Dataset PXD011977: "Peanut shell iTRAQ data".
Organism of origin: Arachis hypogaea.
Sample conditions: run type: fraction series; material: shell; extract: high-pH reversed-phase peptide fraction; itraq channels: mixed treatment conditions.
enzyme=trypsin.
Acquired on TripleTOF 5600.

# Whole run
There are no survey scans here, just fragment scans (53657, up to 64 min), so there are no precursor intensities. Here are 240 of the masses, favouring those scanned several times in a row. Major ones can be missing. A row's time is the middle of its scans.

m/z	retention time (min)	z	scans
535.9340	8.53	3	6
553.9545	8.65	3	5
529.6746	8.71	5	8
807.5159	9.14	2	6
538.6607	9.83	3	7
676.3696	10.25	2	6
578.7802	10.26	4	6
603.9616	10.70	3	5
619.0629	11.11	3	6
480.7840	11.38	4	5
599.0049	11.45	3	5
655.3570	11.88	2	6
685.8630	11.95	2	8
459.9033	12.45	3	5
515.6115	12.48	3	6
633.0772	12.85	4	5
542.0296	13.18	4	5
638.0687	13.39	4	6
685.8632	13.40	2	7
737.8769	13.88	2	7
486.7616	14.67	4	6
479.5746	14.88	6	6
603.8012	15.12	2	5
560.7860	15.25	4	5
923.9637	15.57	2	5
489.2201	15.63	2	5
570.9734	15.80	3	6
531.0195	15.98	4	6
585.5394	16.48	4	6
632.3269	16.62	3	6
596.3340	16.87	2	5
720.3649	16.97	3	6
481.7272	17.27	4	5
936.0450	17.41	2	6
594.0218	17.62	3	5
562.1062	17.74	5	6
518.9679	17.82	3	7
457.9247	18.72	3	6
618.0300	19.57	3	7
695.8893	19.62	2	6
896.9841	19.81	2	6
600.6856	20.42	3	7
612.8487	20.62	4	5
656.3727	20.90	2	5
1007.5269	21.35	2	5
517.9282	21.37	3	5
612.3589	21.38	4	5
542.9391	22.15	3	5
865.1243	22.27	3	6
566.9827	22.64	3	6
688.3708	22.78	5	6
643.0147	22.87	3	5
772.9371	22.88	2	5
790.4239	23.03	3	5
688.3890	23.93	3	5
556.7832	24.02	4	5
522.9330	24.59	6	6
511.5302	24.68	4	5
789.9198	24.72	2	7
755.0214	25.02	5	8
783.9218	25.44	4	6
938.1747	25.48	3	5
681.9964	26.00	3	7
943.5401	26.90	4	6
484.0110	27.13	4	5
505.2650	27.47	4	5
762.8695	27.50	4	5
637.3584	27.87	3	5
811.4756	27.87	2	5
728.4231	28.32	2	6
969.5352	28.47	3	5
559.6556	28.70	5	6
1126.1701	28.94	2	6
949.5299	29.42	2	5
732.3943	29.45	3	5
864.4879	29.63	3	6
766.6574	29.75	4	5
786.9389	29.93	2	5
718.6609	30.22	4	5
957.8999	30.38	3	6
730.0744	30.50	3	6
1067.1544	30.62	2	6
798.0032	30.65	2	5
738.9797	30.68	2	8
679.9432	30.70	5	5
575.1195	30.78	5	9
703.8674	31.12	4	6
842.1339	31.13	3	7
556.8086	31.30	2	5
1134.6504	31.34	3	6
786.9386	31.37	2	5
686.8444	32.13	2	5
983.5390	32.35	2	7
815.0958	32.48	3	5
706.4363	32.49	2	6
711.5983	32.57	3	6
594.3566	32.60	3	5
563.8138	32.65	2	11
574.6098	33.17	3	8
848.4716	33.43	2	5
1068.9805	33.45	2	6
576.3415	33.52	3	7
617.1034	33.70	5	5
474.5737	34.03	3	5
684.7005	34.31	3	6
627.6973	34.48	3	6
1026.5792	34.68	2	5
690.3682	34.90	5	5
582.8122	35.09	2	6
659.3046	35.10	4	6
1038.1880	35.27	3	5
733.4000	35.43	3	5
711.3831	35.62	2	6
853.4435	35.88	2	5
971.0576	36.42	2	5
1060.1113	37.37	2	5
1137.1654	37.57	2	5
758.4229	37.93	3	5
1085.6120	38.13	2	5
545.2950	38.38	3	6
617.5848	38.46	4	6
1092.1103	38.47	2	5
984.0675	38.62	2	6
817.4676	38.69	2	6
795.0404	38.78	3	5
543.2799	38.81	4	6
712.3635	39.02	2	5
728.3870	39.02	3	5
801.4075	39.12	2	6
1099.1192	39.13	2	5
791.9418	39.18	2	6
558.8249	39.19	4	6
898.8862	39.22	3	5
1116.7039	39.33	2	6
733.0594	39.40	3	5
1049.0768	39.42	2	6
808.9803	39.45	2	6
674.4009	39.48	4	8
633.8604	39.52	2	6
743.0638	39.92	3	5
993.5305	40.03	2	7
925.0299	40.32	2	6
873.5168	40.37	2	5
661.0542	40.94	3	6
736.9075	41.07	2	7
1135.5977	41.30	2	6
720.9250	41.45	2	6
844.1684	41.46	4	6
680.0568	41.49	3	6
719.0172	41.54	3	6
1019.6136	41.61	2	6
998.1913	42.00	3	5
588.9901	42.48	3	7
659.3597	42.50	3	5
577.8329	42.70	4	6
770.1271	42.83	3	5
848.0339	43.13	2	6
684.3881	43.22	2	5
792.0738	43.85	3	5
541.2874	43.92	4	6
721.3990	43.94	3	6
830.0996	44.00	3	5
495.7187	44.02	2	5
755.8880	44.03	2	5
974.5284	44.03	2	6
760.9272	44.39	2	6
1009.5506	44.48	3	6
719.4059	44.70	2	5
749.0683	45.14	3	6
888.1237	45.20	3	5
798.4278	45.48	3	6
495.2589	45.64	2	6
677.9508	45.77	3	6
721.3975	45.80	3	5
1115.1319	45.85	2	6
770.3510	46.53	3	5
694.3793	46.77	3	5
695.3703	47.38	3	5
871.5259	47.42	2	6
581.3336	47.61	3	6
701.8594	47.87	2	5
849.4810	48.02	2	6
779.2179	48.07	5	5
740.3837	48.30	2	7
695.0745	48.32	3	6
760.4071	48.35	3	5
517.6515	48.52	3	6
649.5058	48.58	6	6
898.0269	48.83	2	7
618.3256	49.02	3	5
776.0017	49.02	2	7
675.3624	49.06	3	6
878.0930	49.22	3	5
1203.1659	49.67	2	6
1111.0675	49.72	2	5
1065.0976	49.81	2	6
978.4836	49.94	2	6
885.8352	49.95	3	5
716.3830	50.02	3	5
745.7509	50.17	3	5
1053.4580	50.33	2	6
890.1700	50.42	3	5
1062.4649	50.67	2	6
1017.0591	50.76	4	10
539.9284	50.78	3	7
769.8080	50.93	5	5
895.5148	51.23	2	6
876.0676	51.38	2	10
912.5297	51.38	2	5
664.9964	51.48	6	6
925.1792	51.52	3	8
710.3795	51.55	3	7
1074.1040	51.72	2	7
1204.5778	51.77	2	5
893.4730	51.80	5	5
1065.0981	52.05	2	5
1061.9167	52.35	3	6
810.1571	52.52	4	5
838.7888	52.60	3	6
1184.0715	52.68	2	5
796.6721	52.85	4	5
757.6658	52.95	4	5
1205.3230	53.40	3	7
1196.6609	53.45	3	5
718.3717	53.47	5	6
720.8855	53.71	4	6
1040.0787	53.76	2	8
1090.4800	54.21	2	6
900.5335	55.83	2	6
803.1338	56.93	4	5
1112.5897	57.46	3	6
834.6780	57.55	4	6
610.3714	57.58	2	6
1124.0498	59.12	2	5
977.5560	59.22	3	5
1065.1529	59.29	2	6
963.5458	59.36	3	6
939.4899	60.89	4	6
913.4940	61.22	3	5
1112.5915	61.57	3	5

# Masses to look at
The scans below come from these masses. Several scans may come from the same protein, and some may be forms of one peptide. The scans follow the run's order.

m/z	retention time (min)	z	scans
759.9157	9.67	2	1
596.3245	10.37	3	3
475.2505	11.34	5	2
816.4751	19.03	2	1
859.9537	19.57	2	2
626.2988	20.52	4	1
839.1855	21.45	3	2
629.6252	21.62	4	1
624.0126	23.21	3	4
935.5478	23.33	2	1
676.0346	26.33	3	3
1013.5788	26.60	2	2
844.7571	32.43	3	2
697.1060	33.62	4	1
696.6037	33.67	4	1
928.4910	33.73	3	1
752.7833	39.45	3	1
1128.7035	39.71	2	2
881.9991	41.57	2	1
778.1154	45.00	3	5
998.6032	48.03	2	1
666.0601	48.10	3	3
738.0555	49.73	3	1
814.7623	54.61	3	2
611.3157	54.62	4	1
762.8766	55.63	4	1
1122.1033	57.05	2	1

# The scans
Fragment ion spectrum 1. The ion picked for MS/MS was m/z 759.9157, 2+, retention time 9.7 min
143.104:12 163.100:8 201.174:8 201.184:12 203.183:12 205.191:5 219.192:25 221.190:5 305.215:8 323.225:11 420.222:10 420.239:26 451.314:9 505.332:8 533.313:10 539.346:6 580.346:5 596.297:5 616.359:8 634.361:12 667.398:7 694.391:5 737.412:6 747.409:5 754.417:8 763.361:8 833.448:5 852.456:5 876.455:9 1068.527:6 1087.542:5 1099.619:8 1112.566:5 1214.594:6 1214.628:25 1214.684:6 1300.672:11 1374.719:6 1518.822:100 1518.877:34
Annotated peaks:
prec: 1518.822
b1: 420.239
b3: 634.361
b2: 533.313
y1: 451.314
intact tag: 305.215
a2: 505.332
y7: 1099.619
y4: 754.417
b3-18: 616.359
y3: 667.398
y4-17: 737.412
b7: 1068.527
b4-18: 747.409
b5: 852.456
Shortlist: {"[+304.2054]-DLTMSSEK[+304.2054]": "confident, 99%"}

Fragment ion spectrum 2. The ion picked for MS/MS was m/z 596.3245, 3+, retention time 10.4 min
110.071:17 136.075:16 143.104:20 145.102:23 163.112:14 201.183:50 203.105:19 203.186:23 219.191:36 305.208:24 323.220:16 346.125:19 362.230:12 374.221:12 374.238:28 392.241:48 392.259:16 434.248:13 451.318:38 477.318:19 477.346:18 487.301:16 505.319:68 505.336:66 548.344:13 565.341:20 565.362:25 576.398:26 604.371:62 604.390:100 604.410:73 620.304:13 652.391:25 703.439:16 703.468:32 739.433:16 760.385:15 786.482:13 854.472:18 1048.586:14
Annotated peaks:
b3: 604.390
b2: 505.336
b1: 392.241
y1: 451.318
b4: 703.468
a3: 576.398
y3: 652.391
y2: 565.362
int. TED: 346.125
y4: 739.433
b7: 1048.586
y2-17: 548.344
Shortlist: {"[+304.2054]-SLVVTEDSSNK[+304.2054]": "confident, 99%"}

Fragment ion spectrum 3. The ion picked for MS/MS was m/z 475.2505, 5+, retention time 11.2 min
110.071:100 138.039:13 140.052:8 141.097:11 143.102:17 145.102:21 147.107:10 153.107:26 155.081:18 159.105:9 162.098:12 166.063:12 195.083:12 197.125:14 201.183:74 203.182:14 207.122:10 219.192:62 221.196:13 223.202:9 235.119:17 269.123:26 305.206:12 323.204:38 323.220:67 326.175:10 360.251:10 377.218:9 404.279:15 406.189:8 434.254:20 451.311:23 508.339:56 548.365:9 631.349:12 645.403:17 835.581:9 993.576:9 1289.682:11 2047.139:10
Annotated peaks: -
Shortlist: unassigned

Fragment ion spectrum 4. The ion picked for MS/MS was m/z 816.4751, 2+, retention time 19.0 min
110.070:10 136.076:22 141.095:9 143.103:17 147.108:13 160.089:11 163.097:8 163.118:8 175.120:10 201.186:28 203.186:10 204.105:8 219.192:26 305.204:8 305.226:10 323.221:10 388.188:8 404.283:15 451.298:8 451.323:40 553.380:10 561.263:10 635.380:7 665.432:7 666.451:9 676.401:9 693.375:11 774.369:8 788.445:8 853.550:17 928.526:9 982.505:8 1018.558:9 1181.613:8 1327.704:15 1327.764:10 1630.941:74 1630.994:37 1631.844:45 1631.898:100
Annotated peaks:
y1: 451.323
imm. Y: 136.076
b1: 404.283
b7: 1018.558
y5: 928.526
b8: 1181.613
Shortlist: {"[+304.2054]-VGGWSQVYK[+304.2054]": "probable, 90%"}

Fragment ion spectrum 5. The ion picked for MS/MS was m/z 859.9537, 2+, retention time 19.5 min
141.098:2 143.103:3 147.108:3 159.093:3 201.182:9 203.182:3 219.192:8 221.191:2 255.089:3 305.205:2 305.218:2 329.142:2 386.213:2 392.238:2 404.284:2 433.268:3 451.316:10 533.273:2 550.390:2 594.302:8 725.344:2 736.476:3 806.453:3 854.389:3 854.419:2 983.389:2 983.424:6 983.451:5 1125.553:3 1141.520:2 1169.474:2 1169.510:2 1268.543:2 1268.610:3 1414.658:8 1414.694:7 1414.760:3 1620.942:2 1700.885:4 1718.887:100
Annotated peaks:
prec: 1718.887
y1: 451.316
b3: 594.302
b6: 983.424
b5: 854.389
y3: 736.476
imm. W: 159.093
b7: 1169.510
a7: 1141.520
y2: 550.390
b4: 725.344
b1: 392.238
Shortlist: {"[+304.2054]-SSDMEEWVK[+304.2054]": "confident, 99%"}

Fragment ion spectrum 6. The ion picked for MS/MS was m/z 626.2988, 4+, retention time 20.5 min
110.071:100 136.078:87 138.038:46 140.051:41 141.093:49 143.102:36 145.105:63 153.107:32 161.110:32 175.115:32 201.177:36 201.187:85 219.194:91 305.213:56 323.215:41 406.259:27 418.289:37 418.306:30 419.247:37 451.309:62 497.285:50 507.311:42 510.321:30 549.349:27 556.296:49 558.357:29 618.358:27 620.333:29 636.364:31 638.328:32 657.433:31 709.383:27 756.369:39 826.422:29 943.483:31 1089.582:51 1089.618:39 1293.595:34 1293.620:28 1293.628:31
Annotated peaks:
imm. H: 110.071
intact tag: 305.213
b2: 507.311
y6: 756.369
y11: 1293.595
b3-18: 620.333
b1: 406.259
b4: 709.383
Shortlist: {"[+304.2054]-TTMALGESNPPDIDEDLHSR": "probable, 90%"}

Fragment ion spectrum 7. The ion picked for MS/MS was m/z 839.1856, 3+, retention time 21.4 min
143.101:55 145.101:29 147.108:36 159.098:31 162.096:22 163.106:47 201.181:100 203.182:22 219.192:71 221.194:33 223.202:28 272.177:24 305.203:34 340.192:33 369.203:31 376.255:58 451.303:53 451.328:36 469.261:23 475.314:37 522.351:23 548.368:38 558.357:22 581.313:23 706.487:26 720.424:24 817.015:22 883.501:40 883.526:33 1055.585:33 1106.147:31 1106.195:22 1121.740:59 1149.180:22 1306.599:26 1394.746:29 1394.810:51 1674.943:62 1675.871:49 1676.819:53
Annotated peaks:
b5: 1121.740
b1: 376.255
y10: 1394.810
a3: 548.368
b2: 475.314
y5: 883.526
y7: 1055.585
b10(2+): 817.015
b3-18: 558.357
Shortlist: {"[+304.2054]-AVTLK[+304.2054]PIEATPSTFK[+304.2054]": "probable, 90%"}

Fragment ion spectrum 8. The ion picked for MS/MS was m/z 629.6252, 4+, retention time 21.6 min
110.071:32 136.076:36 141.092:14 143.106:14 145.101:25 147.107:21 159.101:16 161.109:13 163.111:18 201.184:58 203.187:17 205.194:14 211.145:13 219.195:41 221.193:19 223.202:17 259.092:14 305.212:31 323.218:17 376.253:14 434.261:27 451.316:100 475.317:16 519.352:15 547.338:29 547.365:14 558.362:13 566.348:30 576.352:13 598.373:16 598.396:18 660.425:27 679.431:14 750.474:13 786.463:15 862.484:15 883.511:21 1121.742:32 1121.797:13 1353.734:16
Same neutral mass as scan 7, at another charge and at about the same time. Shared peaks include scan 7's b1, b2, b5 and y5.
Annotated peaks:
y1: 451.316
b5: 1121.742
intact tag: 305.212
y5: 883.511
b2: 475.317
y4: 786.463
b1: 376.253
b3-18: 558.362
Shortlist: {"[+304.2054]-AVTLK[+304.2054]PIEATPSTFK[+304.2054]": "confident, 99%"}

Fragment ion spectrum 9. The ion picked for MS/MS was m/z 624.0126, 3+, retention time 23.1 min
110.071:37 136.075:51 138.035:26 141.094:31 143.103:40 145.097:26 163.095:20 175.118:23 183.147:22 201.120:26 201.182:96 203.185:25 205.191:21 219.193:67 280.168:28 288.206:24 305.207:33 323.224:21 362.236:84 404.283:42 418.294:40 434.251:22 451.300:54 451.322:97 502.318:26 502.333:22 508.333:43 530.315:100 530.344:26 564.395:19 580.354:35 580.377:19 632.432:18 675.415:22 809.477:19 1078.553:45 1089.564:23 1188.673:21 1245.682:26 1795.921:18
Annotated peaks:
y1: 451.322
b7: 1078.553
b1: 418.294
y2: 580.354
b3: 632.432
Shortlist: {"[+304.2054]-LTITDDDVIEK[+304.2054]": "confident, 98%"}

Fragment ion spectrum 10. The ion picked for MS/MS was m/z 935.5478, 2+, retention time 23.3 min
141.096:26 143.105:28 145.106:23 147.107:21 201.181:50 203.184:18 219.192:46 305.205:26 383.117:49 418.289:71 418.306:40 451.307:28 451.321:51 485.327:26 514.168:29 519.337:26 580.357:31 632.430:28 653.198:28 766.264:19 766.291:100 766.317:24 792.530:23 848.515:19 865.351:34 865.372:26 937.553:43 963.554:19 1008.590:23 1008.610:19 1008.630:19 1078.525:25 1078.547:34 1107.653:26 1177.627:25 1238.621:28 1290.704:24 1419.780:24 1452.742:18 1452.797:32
The same neutral mass as scan 9, at another charge and at about the same time. The peaks in common include that scan's b1, b3, b7, y1 and y2.
Annotated peaks:
b1: 418.289
y1: 451.321
b7: 1078.547
y10: 1452.797
y2: 580.357
y8: 1238.621
b3: 632.430
b2: 519.337
b8: 1177.627
b9: 1290.704
b10: 1419.780
b5: 848.515
Shortlist: {"[+304.2054]-LTITDDDVIEK[+304.2054]": "confident, 99%"}

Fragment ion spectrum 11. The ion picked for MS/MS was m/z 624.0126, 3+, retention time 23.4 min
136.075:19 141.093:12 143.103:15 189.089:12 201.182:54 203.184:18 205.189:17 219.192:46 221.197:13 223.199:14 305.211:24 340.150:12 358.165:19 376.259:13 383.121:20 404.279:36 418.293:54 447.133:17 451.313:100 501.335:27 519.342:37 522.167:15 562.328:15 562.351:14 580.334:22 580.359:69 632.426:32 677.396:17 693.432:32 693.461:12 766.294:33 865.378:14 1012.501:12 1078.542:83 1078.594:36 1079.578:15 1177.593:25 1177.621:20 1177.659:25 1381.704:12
The same precursor as scan 9 and at about the same time. Recurring here: that scan's b1, b3, b7, y1 and y2.
Annotated peaks:
y1: 451.313
b7: 1078.542
y2: 580.359
b1: 418.293
b2: 519.342
b3: 632.426
y3: 693.432
b2-18: 501.335
intact tag: 305.211
b8: 1177.621
int. TDDD: 447.133
y2-18: 562.351
Shortlist: {"[+304.2054]-LTITDDDVIEK[+304.2054]": "confident, 99%"}

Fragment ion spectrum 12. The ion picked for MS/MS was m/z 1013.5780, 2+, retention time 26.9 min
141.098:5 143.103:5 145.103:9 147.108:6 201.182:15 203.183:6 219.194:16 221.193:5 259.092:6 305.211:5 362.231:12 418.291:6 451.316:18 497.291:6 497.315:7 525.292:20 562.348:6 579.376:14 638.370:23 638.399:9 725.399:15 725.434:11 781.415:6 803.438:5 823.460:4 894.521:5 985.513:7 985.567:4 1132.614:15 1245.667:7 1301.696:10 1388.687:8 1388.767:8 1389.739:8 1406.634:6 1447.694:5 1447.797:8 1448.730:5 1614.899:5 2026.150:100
Annotated peaks:
b3: 638.370
b2: 525.292
y1: 451.316
b7: 1132.614
b4: 725.399
y2: 579.376
b1: 362.231
y8: 1301.696
b8: 1245.667
b6: 985.513
y4: 781.415
a2: 497.291
y2-17: 562.348
intact tag: 305.211
y5: 894.521
Shortlist: {"[+304.2054]-GYISPYFISDQK[+304.2054]": "confident, 99%"}

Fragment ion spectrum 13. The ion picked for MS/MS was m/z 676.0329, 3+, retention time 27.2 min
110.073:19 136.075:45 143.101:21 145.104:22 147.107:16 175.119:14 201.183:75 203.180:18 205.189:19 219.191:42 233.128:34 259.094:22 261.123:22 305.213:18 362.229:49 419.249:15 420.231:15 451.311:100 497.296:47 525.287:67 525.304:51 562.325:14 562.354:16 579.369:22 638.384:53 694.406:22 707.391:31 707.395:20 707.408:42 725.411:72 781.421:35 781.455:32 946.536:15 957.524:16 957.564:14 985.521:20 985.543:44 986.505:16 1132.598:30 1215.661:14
Same neutral mass as scan 12, at another charge and at about the same time. The peaks in common include scan 12's b2, b3, b4, b6, b7, y1, y2 and y4.
Annotated peaks:
y1: 451.311
b4: 725.411
b3: 638.384
b2: 525.304
b1: 362.229
a2: 497.296
imm. Y: 136.075
b4-18: 707.408
y4: 781.421
int. PY-28: 233.128
b7: 1132.598
y2: 579.369
int. PY: 261.123
y3: 694.406
b6: 985.521
intact tag: 305.213
y2-17: 562.354
a6: 957.524
Shortlist: {"[+304.2054]-GYISPYFISDQK[+304.2054]": "confident, 99%"}

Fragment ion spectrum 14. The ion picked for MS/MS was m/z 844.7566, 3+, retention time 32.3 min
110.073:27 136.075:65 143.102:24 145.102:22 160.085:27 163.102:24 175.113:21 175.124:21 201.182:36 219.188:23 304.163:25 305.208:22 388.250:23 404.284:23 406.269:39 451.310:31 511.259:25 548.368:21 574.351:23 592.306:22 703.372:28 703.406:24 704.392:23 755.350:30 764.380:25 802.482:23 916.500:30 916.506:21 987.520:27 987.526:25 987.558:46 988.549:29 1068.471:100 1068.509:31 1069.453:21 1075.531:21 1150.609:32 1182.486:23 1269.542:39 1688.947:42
Annotated peaks:
y9: 1068.471
imm. Y: 136.075
y11: 1269.542
b8: 1150.609
y6: 755.350
b7: 987.526
b4: 703.406
b3: 574.351
b6: 916.506
Shortlist: {"[+304.2054]-TPAEVNAYLSNPSEYTNAMR": "probable, 90%"}

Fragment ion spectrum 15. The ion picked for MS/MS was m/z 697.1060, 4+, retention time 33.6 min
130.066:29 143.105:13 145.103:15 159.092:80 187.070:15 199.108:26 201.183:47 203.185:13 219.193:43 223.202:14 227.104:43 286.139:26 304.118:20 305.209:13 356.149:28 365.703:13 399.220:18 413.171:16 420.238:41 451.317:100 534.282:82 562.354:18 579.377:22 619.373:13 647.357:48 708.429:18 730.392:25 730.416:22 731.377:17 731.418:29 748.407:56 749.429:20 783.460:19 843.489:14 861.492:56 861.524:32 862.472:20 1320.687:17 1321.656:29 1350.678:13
Annotated peaks:
y1: 451.317
b2: 534.282
imm. W: 159.092
b4: 748.407
b5: 861.492
b3: 647.357
int. PE: 227.104
b1: 420.238
int. PE-28: 199.108
b4-18: 730.392
y2: 579.377
y3: 708.429
y2-17: 562.354
b4-17: 731.377
int. EG: 187.070
b5-18: 843.489
b9: 1350.678
a3: 619.373
intact tag: 305.209
Shortlist: {"[+304.2054]-DNLTLWTSDIPEEGAEEQK[+304.2054] selected as M+2": "confident, 99%"}

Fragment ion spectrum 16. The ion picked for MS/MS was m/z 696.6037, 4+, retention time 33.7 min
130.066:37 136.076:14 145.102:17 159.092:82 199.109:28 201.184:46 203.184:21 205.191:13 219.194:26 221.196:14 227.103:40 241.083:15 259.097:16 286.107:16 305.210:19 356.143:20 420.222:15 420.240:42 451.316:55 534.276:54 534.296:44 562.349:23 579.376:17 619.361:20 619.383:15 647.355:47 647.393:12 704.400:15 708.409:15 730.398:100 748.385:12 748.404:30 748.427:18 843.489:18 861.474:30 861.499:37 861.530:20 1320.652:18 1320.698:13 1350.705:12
Annotated peaks:
b4-18: 730.398
imm. W: 159.092
y1: 451.316
b2: 534.276
b3: 647.355
b1: 420.240
int. PE: 227.103
b5: 861.499
b4: 748.404
int. PE-28: 199.109
y2-17: 562.349
int. PEE: 356.143
a3: 619.361
intact tag: 305.210
b5-18: 843.489
y9: 1320.652
y2: 579.376
y3: 708.409
b9: 1350.705
Shortlist: {"[+304.2054]-DNLTLWTSDIPEEGAEEQK[+304.2054]": "confident, 99%"}

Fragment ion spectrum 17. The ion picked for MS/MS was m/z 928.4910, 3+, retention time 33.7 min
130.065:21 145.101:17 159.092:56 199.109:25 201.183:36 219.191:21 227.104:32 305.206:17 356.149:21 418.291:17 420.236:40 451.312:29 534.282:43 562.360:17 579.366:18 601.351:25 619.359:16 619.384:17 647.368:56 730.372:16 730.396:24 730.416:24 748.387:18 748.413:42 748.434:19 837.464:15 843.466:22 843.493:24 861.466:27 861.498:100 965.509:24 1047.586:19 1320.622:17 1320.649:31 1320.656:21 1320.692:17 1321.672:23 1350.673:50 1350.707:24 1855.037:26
Same neutral mass as scan 16, in a different charge state and at about the same time. Recurring here: scan 16's b1, b2, b3, b4, b5, y1, y2 and y9.
Annotated peaks:
b5: 861.498
imm. W: 159.092
b3: 647.368
b9: 1350.673
b2: 534.282
b4: 748.413
b1: 420.236
int. PE: 227.104
y1: 451.312
int. PE-28: 199.109
y6: 965.509
b4-18: 730.396
b5-18: 843.493
y9: 1320.656
b6: 1047.586
y2: 579.366
a3: 619.384
y2-17: 562.360
y4: 837.464
Shortlist: {"[+304.2054]-DNLTLWTSDIPEEGAEEQK[+304.2054]": "confident, 99%"}

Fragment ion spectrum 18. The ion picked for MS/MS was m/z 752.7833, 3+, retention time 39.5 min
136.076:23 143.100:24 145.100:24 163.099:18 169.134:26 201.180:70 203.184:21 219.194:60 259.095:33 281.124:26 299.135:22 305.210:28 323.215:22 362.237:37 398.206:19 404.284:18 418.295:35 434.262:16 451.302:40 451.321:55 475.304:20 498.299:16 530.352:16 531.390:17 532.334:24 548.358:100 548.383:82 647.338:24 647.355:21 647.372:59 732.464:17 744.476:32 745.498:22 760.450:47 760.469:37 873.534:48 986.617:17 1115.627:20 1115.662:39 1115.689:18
Annotated peaks:
b4: 647.372
y1: 451.321
b6: 873.534
b5: 760.450
b8: 1115.662
b1: 362.237
int. PSN-18: 281.124
b3: 532.334
int. PSN: 299.135
int. PSNV: 398.206
b7: 986.617
Shortlist: {"[+304.2054]-GIGDLLLEPSNVPVPK[+304.2054]": "confident, 99%"}

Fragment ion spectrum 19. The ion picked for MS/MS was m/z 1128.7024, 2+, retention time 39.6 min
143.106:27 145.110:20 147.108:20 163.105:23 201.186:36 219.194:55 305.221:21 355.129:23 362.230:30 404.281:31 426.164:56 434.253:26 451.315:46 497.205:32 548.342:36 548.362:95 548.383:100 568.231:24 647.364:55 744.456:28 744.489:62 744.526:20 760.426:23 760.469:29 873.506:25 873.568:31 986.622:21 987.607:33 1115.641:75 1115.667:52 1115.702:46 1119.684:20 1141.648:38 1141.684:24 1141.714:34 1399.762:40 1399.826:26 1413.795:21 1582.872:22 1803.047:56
The same neutral mass as scan 18, in a different charge state and at about the same time. Recurring here: that scan's b1, b4, b7, b8 and y1.
Annotated peaks:
y2: 548.362
y4: 744.489
b4: 647.364
b8: 1115.667
y1: 451.315
b1: 362.230
y8: 1141.684
b11: 1413.795
b7: 986.622
prec-18(2+): 1119.684
Shortlist: {"[+304.2054]-GIGDLLLEPSNVPVPK[+304.2054]": "confident, 99%"}

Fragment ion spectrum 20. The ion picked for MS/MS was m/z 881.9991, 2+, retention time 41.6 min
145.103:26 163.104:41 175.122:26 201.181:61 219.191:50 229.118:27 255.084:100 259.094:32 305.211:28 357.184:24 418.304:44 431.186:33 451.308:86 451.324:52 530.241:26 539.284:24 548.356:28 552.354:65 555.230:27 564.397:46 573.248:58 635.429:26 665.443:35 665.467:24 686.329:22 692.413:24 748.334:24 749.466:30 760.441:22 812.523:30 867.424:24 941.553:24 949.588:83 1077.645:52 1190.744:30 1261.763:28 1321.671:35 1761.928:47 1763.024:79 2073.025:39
Annotated peaks:
y6: 949.588
b6: 573.248
y1: 451.324
y7: 1077.645
y2: 564.397
y4: 749.466
y8: 1190.744
intact tag: 305.211
y9: 1261.763
b6-18: 555.230
y3: 635.429
b7: 686.329
Shortlist: {"SDIDAALQSLNALK[+304.2054]": "confident, 99%"}

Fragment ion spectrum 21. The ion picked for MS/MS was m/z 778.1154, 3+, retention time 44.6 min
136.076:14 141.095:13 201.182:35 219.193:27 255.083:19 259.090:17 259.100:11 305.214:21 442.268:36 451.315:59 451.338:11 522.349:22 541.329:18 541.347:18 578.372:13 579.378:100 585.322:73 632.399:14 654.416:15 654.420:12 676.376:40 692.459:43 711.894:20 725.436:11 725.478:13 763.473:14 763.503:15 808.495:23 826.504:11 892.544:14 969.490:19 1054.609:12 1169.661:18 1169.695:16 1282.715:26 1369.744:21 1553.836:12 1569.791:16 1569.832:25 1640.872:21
Annotated peaks:
y3: 579.378
b8(2+): 585.322
y1: 451.315
y4: 692.459
b10-18(2+): 676.376
b1: 442.268
b9: 1282.715
b12: 1569.832
b5-18: 808.495
y2: 522.349
b13: 1640.872
intact tag: 305.214
b10: 1369.744
b11-18(2+): 711.894
b2: 541.347
b8: 1169.661
y5: 763.503
y6: 892.544
b3: 654.420
b7: 1054.609
b5: 826.504
Shortlist: {"[+304.2054]-HVLATLDDLSAEALGAK[+304.2054]": "confident, 99%"}

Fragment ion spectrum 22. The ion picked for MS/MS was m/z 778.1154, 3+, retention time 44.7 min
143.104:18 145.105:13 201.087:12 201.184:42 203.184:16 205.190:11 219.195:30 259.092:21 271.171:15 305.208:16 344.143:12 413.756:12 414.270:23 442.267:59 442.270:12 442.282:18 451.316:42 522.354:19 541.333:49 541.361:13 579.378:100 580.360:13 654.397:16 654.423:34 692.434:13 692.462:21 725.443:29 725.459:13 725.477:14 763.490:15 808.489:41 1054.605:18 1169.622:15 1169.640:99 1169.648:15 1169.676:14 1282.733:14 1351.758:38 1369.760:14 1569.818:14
The same precursor as scan 21 and at about the same time. Shared peaks include scan 21's b9, b10, b12, y1, y2, y3, y4 and y5.
Annotated peaks:
y3: 579.378
b2: 541.333
y1: 451.316
b5-18: 808.489
b10-18: 1351.758
b3: 654.423
a1: 414.270
y4: 692.462
y2: 522.354
b7: 1054.605
b8: 1169.648
b2(2+): 271.171
y5: 763.490
b9: 1282.733
b10: 1369.760
b12: 1569.818
b4: 725.459
int. AE: 201.087
b5(2+): 413.756
int. LDD: 344.143
b1: 442.270
Shortlist: {"[+304.2054]-HVLATLDDLSAEALGAK[+304.2054]": "confident, 99%"}

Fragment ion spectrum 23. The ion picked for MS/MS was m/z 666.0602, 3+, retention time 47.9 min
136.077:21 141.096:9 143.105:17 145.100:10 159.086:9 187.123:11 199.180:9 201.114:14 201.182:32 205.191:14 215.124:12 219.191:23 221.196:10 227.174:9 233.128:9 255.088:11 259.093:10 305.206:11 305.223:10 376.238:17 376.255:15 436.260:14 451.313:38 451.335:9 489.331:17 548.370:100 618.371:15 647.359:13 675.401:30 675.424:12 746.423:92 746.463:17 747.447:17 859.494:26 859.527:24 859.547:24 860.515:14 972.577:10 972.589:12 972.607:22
Annotated peaks:
y2: 548.370
b5: 746.423
y1: 451.313
b4: 675.401
b6: 859.527
b7: 972.607
b2: 489.331
b3: 618.371
b1: 376.255
int. II-28: 199.180
int. II: 227.174
Shortlist: {"[+304.2054]-ALEGAIILESFPK[+304.2054]": "confident, 99%"}

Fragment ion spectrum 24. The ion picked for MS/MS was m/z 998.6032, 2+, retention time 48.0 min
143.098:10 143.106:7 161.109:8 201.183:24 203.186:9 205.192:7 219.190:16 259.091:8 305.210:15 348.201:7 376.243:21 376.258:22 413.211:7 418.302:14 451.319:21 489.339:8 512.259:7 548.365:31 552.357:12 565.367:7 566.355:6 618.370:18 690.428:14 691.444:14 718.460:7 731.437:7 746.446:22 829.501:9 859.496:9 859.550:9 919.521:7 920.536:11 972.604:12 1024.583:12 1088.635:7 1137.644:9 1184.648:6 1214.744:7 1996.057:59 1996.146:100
Same neutral mass as scan 23, at another charge and at about the same time. Recurring here: that scan's b2, b3, b7, y1 and y2.
Annotated peaks:
y2: 548.365
b5: 746.446
b1: 376.243
y1: 451.319
b3: 618.370
intact tag: 305.210
y6: 1024.583
b7: 972.604
b2: 489.339
b9: 1214.744
Shortlist: {"[+304.2054]-ALEGAIILESFPK[+304.2054]": "confident, 99%"}

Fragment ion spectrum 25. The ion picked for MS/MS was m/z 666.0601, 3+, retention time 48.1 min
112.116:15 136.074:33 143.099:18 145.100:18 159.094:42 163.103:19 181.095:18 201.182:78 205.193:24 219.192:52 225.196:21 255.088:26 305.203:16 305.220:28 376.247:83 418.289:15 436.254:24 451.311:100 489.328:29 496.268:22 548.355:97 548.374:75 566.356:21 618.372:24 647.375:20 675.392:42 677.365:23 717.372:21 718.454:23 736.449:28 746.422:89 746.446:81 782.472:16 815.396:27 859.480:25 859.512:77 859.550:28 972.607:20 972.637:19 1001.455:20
Same precursor as scan 23 and at about the same time. Recurring here: that scan's b1, b2, b3, b4, b6, b7, y1 and y2.
Annotated peaks:
y1: 451.311
b1: 376.247
b5: 746.446
b6: 859.512
y2: 548.374
b4: 675.392
b2: 489.328
b3: 618.372
b7: 972.607
y4: 782.472
Shortlist: {"[+304.2054]-ALEGAIILESFPK[+304.2054]": "confident, 99%"}

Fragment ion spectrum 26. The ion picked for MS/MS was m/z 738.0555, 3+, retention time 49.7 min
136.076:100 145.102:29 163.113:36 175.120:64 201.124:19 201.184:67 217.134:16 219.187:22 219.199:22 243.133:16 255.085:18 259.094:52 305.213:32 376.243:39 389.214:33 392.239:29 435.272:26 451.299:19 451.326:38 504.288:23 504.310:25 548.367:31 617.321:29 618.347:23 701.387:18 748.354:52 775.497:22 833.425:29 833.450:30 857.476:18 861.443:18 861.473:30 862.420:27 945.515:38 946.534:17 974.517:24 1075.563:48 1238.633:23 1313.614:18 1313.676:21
Annotated peaks:
imm. Y: 136.076
y1: 175.120
y6: 748.354
b7: 1075.563
b1: 376.243
y3: 389.214
intact tag: 305.213
b5: 833.450
y5: 617.321
b2: 504.310
y8: 974.517
b3: 618.347
b8: 1238.633
b4-18: 701.387
y7: 861.443
b6: 946.534
int. LE: 243.133
Shortlist: {"[+304.2054]-AQNTNLEYLLMLDVDR": "confident, 99%"}

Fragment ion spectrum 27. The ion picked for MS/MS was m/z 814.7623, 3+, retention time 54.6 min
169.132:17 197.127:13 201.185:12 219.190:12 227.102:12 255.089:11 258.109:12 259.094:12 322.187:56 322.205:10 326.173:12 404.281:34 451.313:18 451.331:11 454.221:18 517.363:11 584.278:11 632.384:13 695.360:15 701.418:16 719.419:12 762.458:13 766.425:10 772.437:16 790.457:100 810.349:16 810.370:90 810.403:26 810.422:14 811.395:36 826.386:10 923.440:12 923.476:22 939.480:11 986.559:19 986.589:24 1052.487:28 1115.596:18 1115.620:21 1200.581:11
Annotated peaks:
b5: 790.457
y6: 810.370
y2: 322.187
b1: 404.281
y8: 1052.487
b7: 986.589
y7: 923.476
b8: 1115.620
int. PV-28: 169.132
b4-18: 701.418
b5-18: 772.437
int. PV: 197.127
a5: 762.458
b3: 632.384
int. PE: 227.102
b4: 719.419
int. EQ: 258.109
b2: 517.363
y4: 584.278
Shortlist: {"[+304.2054]-VLDSAPVEQFEIPEFDFR": "confident, 99%"}

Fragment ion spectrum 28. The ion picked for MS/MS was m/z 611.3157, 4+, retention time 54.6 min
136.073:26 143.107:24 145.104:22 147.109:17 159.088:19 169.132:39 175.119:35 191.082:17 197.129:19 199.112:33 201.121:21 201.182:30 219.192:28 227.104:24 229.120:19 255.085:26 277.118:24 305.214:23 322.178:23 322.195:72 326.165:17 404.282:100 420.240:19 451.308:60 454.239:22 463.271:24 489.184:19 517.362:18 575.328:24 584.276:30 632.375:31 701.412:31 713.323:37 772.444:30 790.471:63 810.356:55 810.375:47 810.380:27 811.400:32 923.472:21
Same neutral mass as scan 27, in a different charge state and at about the same time. Recurring here: that scan's b1, b2, b5, y4, y6 and y7.
Annotated peaks:
b1: 404.282
b5: 790.471
y5: 713.323
y1: 175.119
b4-18: 701.412
b5-18: 772.444
y4: 584.276
y6: 810.380
intact tag: 305.214
y7: 923.472
b2: 517.362
Shortlist: {"[+304.2054]-VLDSAPVEQFEIPEFDFR": "probable, 90%"}

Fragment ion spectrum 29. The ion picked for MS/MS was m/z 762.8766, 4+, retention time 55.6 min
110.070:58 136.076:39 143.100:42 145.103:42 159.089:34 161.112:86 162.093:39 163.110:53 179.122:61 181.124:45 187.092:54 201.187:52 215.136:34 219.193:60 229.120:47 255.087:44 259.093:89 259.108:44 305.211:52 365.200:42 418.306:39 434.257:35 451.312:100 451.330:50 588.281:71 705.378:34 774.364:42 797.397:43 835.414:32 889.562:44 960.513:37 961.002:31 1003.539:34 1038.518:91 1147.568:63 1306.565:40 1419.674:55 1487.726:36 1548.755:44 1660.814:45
Annotated peaks:
y1: 451.312
intact tag: 305.211
y5: 889.562
b1: 434.257
Shortlist: {"[+304.2054]-EM[+15.9949]GPDVMSVEDFMNSGLPLLDK[+304.2054]": "unlikely, 25%", "[+304.2054]-EMGPDVM[+15.9949]SVEDFMNSGLPLLDK[+304.2054]": "unlikely, 20%", "[+304.2054]-EMGPDVMSVEDFM[+15.9949]NSGLPLLDK[+304.2054]": "unlikely, 10%"}

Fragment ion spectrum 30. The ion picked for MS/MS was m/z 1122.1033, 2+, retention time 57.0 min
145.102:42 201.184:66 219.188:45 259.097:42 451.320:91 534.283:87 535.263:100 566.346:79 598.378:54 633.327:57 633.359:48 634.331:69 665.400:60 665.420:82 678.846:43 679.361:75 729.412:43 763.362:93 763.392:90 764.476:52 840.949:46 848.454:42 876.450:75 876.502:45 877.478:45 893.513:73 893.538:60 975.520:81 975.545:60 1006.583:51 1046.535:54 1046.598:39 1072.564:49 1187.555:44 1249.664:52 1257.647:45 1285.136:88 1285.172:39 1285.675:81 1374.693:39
Annotated peaks: -
Shortlist: no confident match

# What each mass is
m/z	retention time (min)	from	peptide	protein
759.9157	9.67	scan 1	[+304.2054]-DLTMSSEK[+304.2054]	glycine--tRNA ligase (A0A445D9W9)
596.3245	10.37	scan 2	[+304.2054]-SLVVTEDSSNK[+304.2054]	Homoserine dehydrogenase (A0A444Z2C7)
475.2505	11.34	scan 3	unknown	-
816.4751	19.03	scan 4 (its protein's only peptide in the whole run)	[+304.2054]-VGGWSQVYK[+304.2054]	Carboxypeptidase (A0A445BD24) (rests on one peptide)
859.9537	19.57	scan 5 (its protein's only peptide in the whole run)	[+304.2054]-SSDMEEWVK[+304.2054]	Peroxisomal and mitochondrial division factor (A0A445C3P1) (rests on one peptide)
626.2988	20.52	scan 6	[+304.2054]-TTMALGESNPPDIDEDLHSR	a variant or close relative of E1 ubiquitin-activating enzyme (A0A445C6Y4)
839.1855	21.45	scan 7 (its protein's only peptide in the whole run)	[+304.2054]-AVTLK[+304.2054]PIEATPSTFK[+304.2054]	Ureidoglycolate hydrolase (A0A445DEQ2) (rests on one peptide)
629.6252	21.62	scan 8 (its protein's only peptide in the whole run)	[+304.2054]-AVTLK[+304.2054]PIEATPSTFK[+304.2054]	Ureidoglycolate hydrolase (A0A445DEQ2) (rests on one peptide)
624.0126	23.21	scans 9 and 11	[+304.2054]-LTITDDDVIEK[+304.2054]	a variant or close relative of E1 ubiquitin-activating enzyme (A0A445C6Y4)
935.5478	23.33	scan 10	[+304.2054]-LTITDDDVIEK[+304.2054]	a variant or close relative of E1 ubiquitin-activating enzyme (A0A445C6Y4)
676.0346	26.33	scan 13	[+304.2054]-GYISPYFISDQK[+304.2054]	Chaperonin CPN60-like 2 (A0A444XD96)
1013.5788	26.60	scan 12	[+304.2054]-GYISPYFISDQK[+304.2054]	Chaperonin CPN60-like 2 (A0A444XD96)
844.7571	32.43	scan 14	[+304.2054]-TPAEVNAYLSNPSEYTNAMR	E1 ubiquitin-activating enzyme (A0A445C6Y4)
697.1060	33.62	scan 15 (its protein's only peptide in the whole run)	[+304.2054]-DNLTLWTSDIPEEGAEEQK[+304.2054] selected as M+2	14-3-3 domain-containing protein (A0A445BBW8) (rests on one peptide)
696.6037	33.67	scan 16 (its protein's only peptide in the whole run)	[+304.2054]-DNLTLWTSDIPEEGAEEQK[+304.2054]	14-3-3 domain-containing protein (A0A445BBW8) (rests on one peptide)
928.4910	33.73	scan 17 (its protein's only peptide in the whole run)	[+304.2054]-DNLTLWTSDIPEEGAEEQK[+304.2054]	14-3-3 domain-containing protein (A0A445BBW8) (rests on one peptide)
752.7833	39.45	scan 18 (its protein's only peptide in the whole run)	[+304.2054]-GIGDLLLEPSNVPVPK[+304.2054]	Thioredoxin domain-containing protein (A0A444YZC5) (rests on one peptide)
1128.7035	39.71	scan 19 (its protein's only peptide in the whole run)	[+304.2054]-GIGDLLLEPSNVPVPK[+304.2054]	Thioredoxin domain-containing protein (A0A444YZC5) (rests on one peptide)
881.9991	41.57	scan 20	SDIDAALQSLNALK[+304.2054]	glycine--tRNA ligase (A0A445D9W9)
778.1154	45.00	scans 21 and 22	[+304.2054]-HVLATLDDLSAEALGAK[+304.2054]	glycine--tRNA ligase (A0A445D9W9)
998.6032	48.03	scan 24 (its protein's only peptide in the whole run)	[+304.2054]-ALEGAIILESFPK[+304.2054]	Vignain (A0A445E4N4) (rests on one peptide)
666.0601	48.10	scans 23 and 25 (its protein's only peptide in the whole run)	[+304.2054]-ALEGAIILESFPK[+304.2054]	Vignain (A0A445E4N4) (rests on one peptide)
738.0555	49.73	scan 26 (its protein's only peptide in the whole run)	[+304.2054]-AQNTNLEYLLMLDVDR	Alpha-L-arabinofuranosidase B arabinose-binding domain-containing protein (A0A445A9K8) (rests on one peptide)
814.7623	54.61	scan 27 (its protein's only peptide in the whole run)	[+304.2054]-VLDSAPVEQFEIPEFDFR	Anthranilate phosphoribosyltransferase (A0A444ZVD6) (rests on one peptide)
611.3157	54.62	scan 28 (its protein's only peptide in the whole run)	[+304.2054]-VLDSAPVEQFEIPEFDFR	Anthranilate phosphoribosyltransferase (A0A444ZVD6) (rests on one peptide)
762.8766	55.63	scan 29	[+304.2054]-EM[+15.9949]GPDVMSVEDFMNSGLPLLDK[+304.2054] (only a guess)	Homoserine dehydrogenase (A0A444Z2C7), if the peptide is right
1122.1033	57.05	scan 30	unknown	-

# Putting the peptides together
- Scans 1, 20, 21 and 22: 3 peptides of glycine--tRNA ligase (Ahy_A04g017085, A0A445D9W9). These scans cover residues 72-85, 219-226 and 232-248 of its 469 residues.
- Scans 6, 9, 10, 11 and 14: 3 peptides of E1 ubiquitin-activating enzyme (Ahy_A07g032472, A0A445C6Y4) or of its close relatives.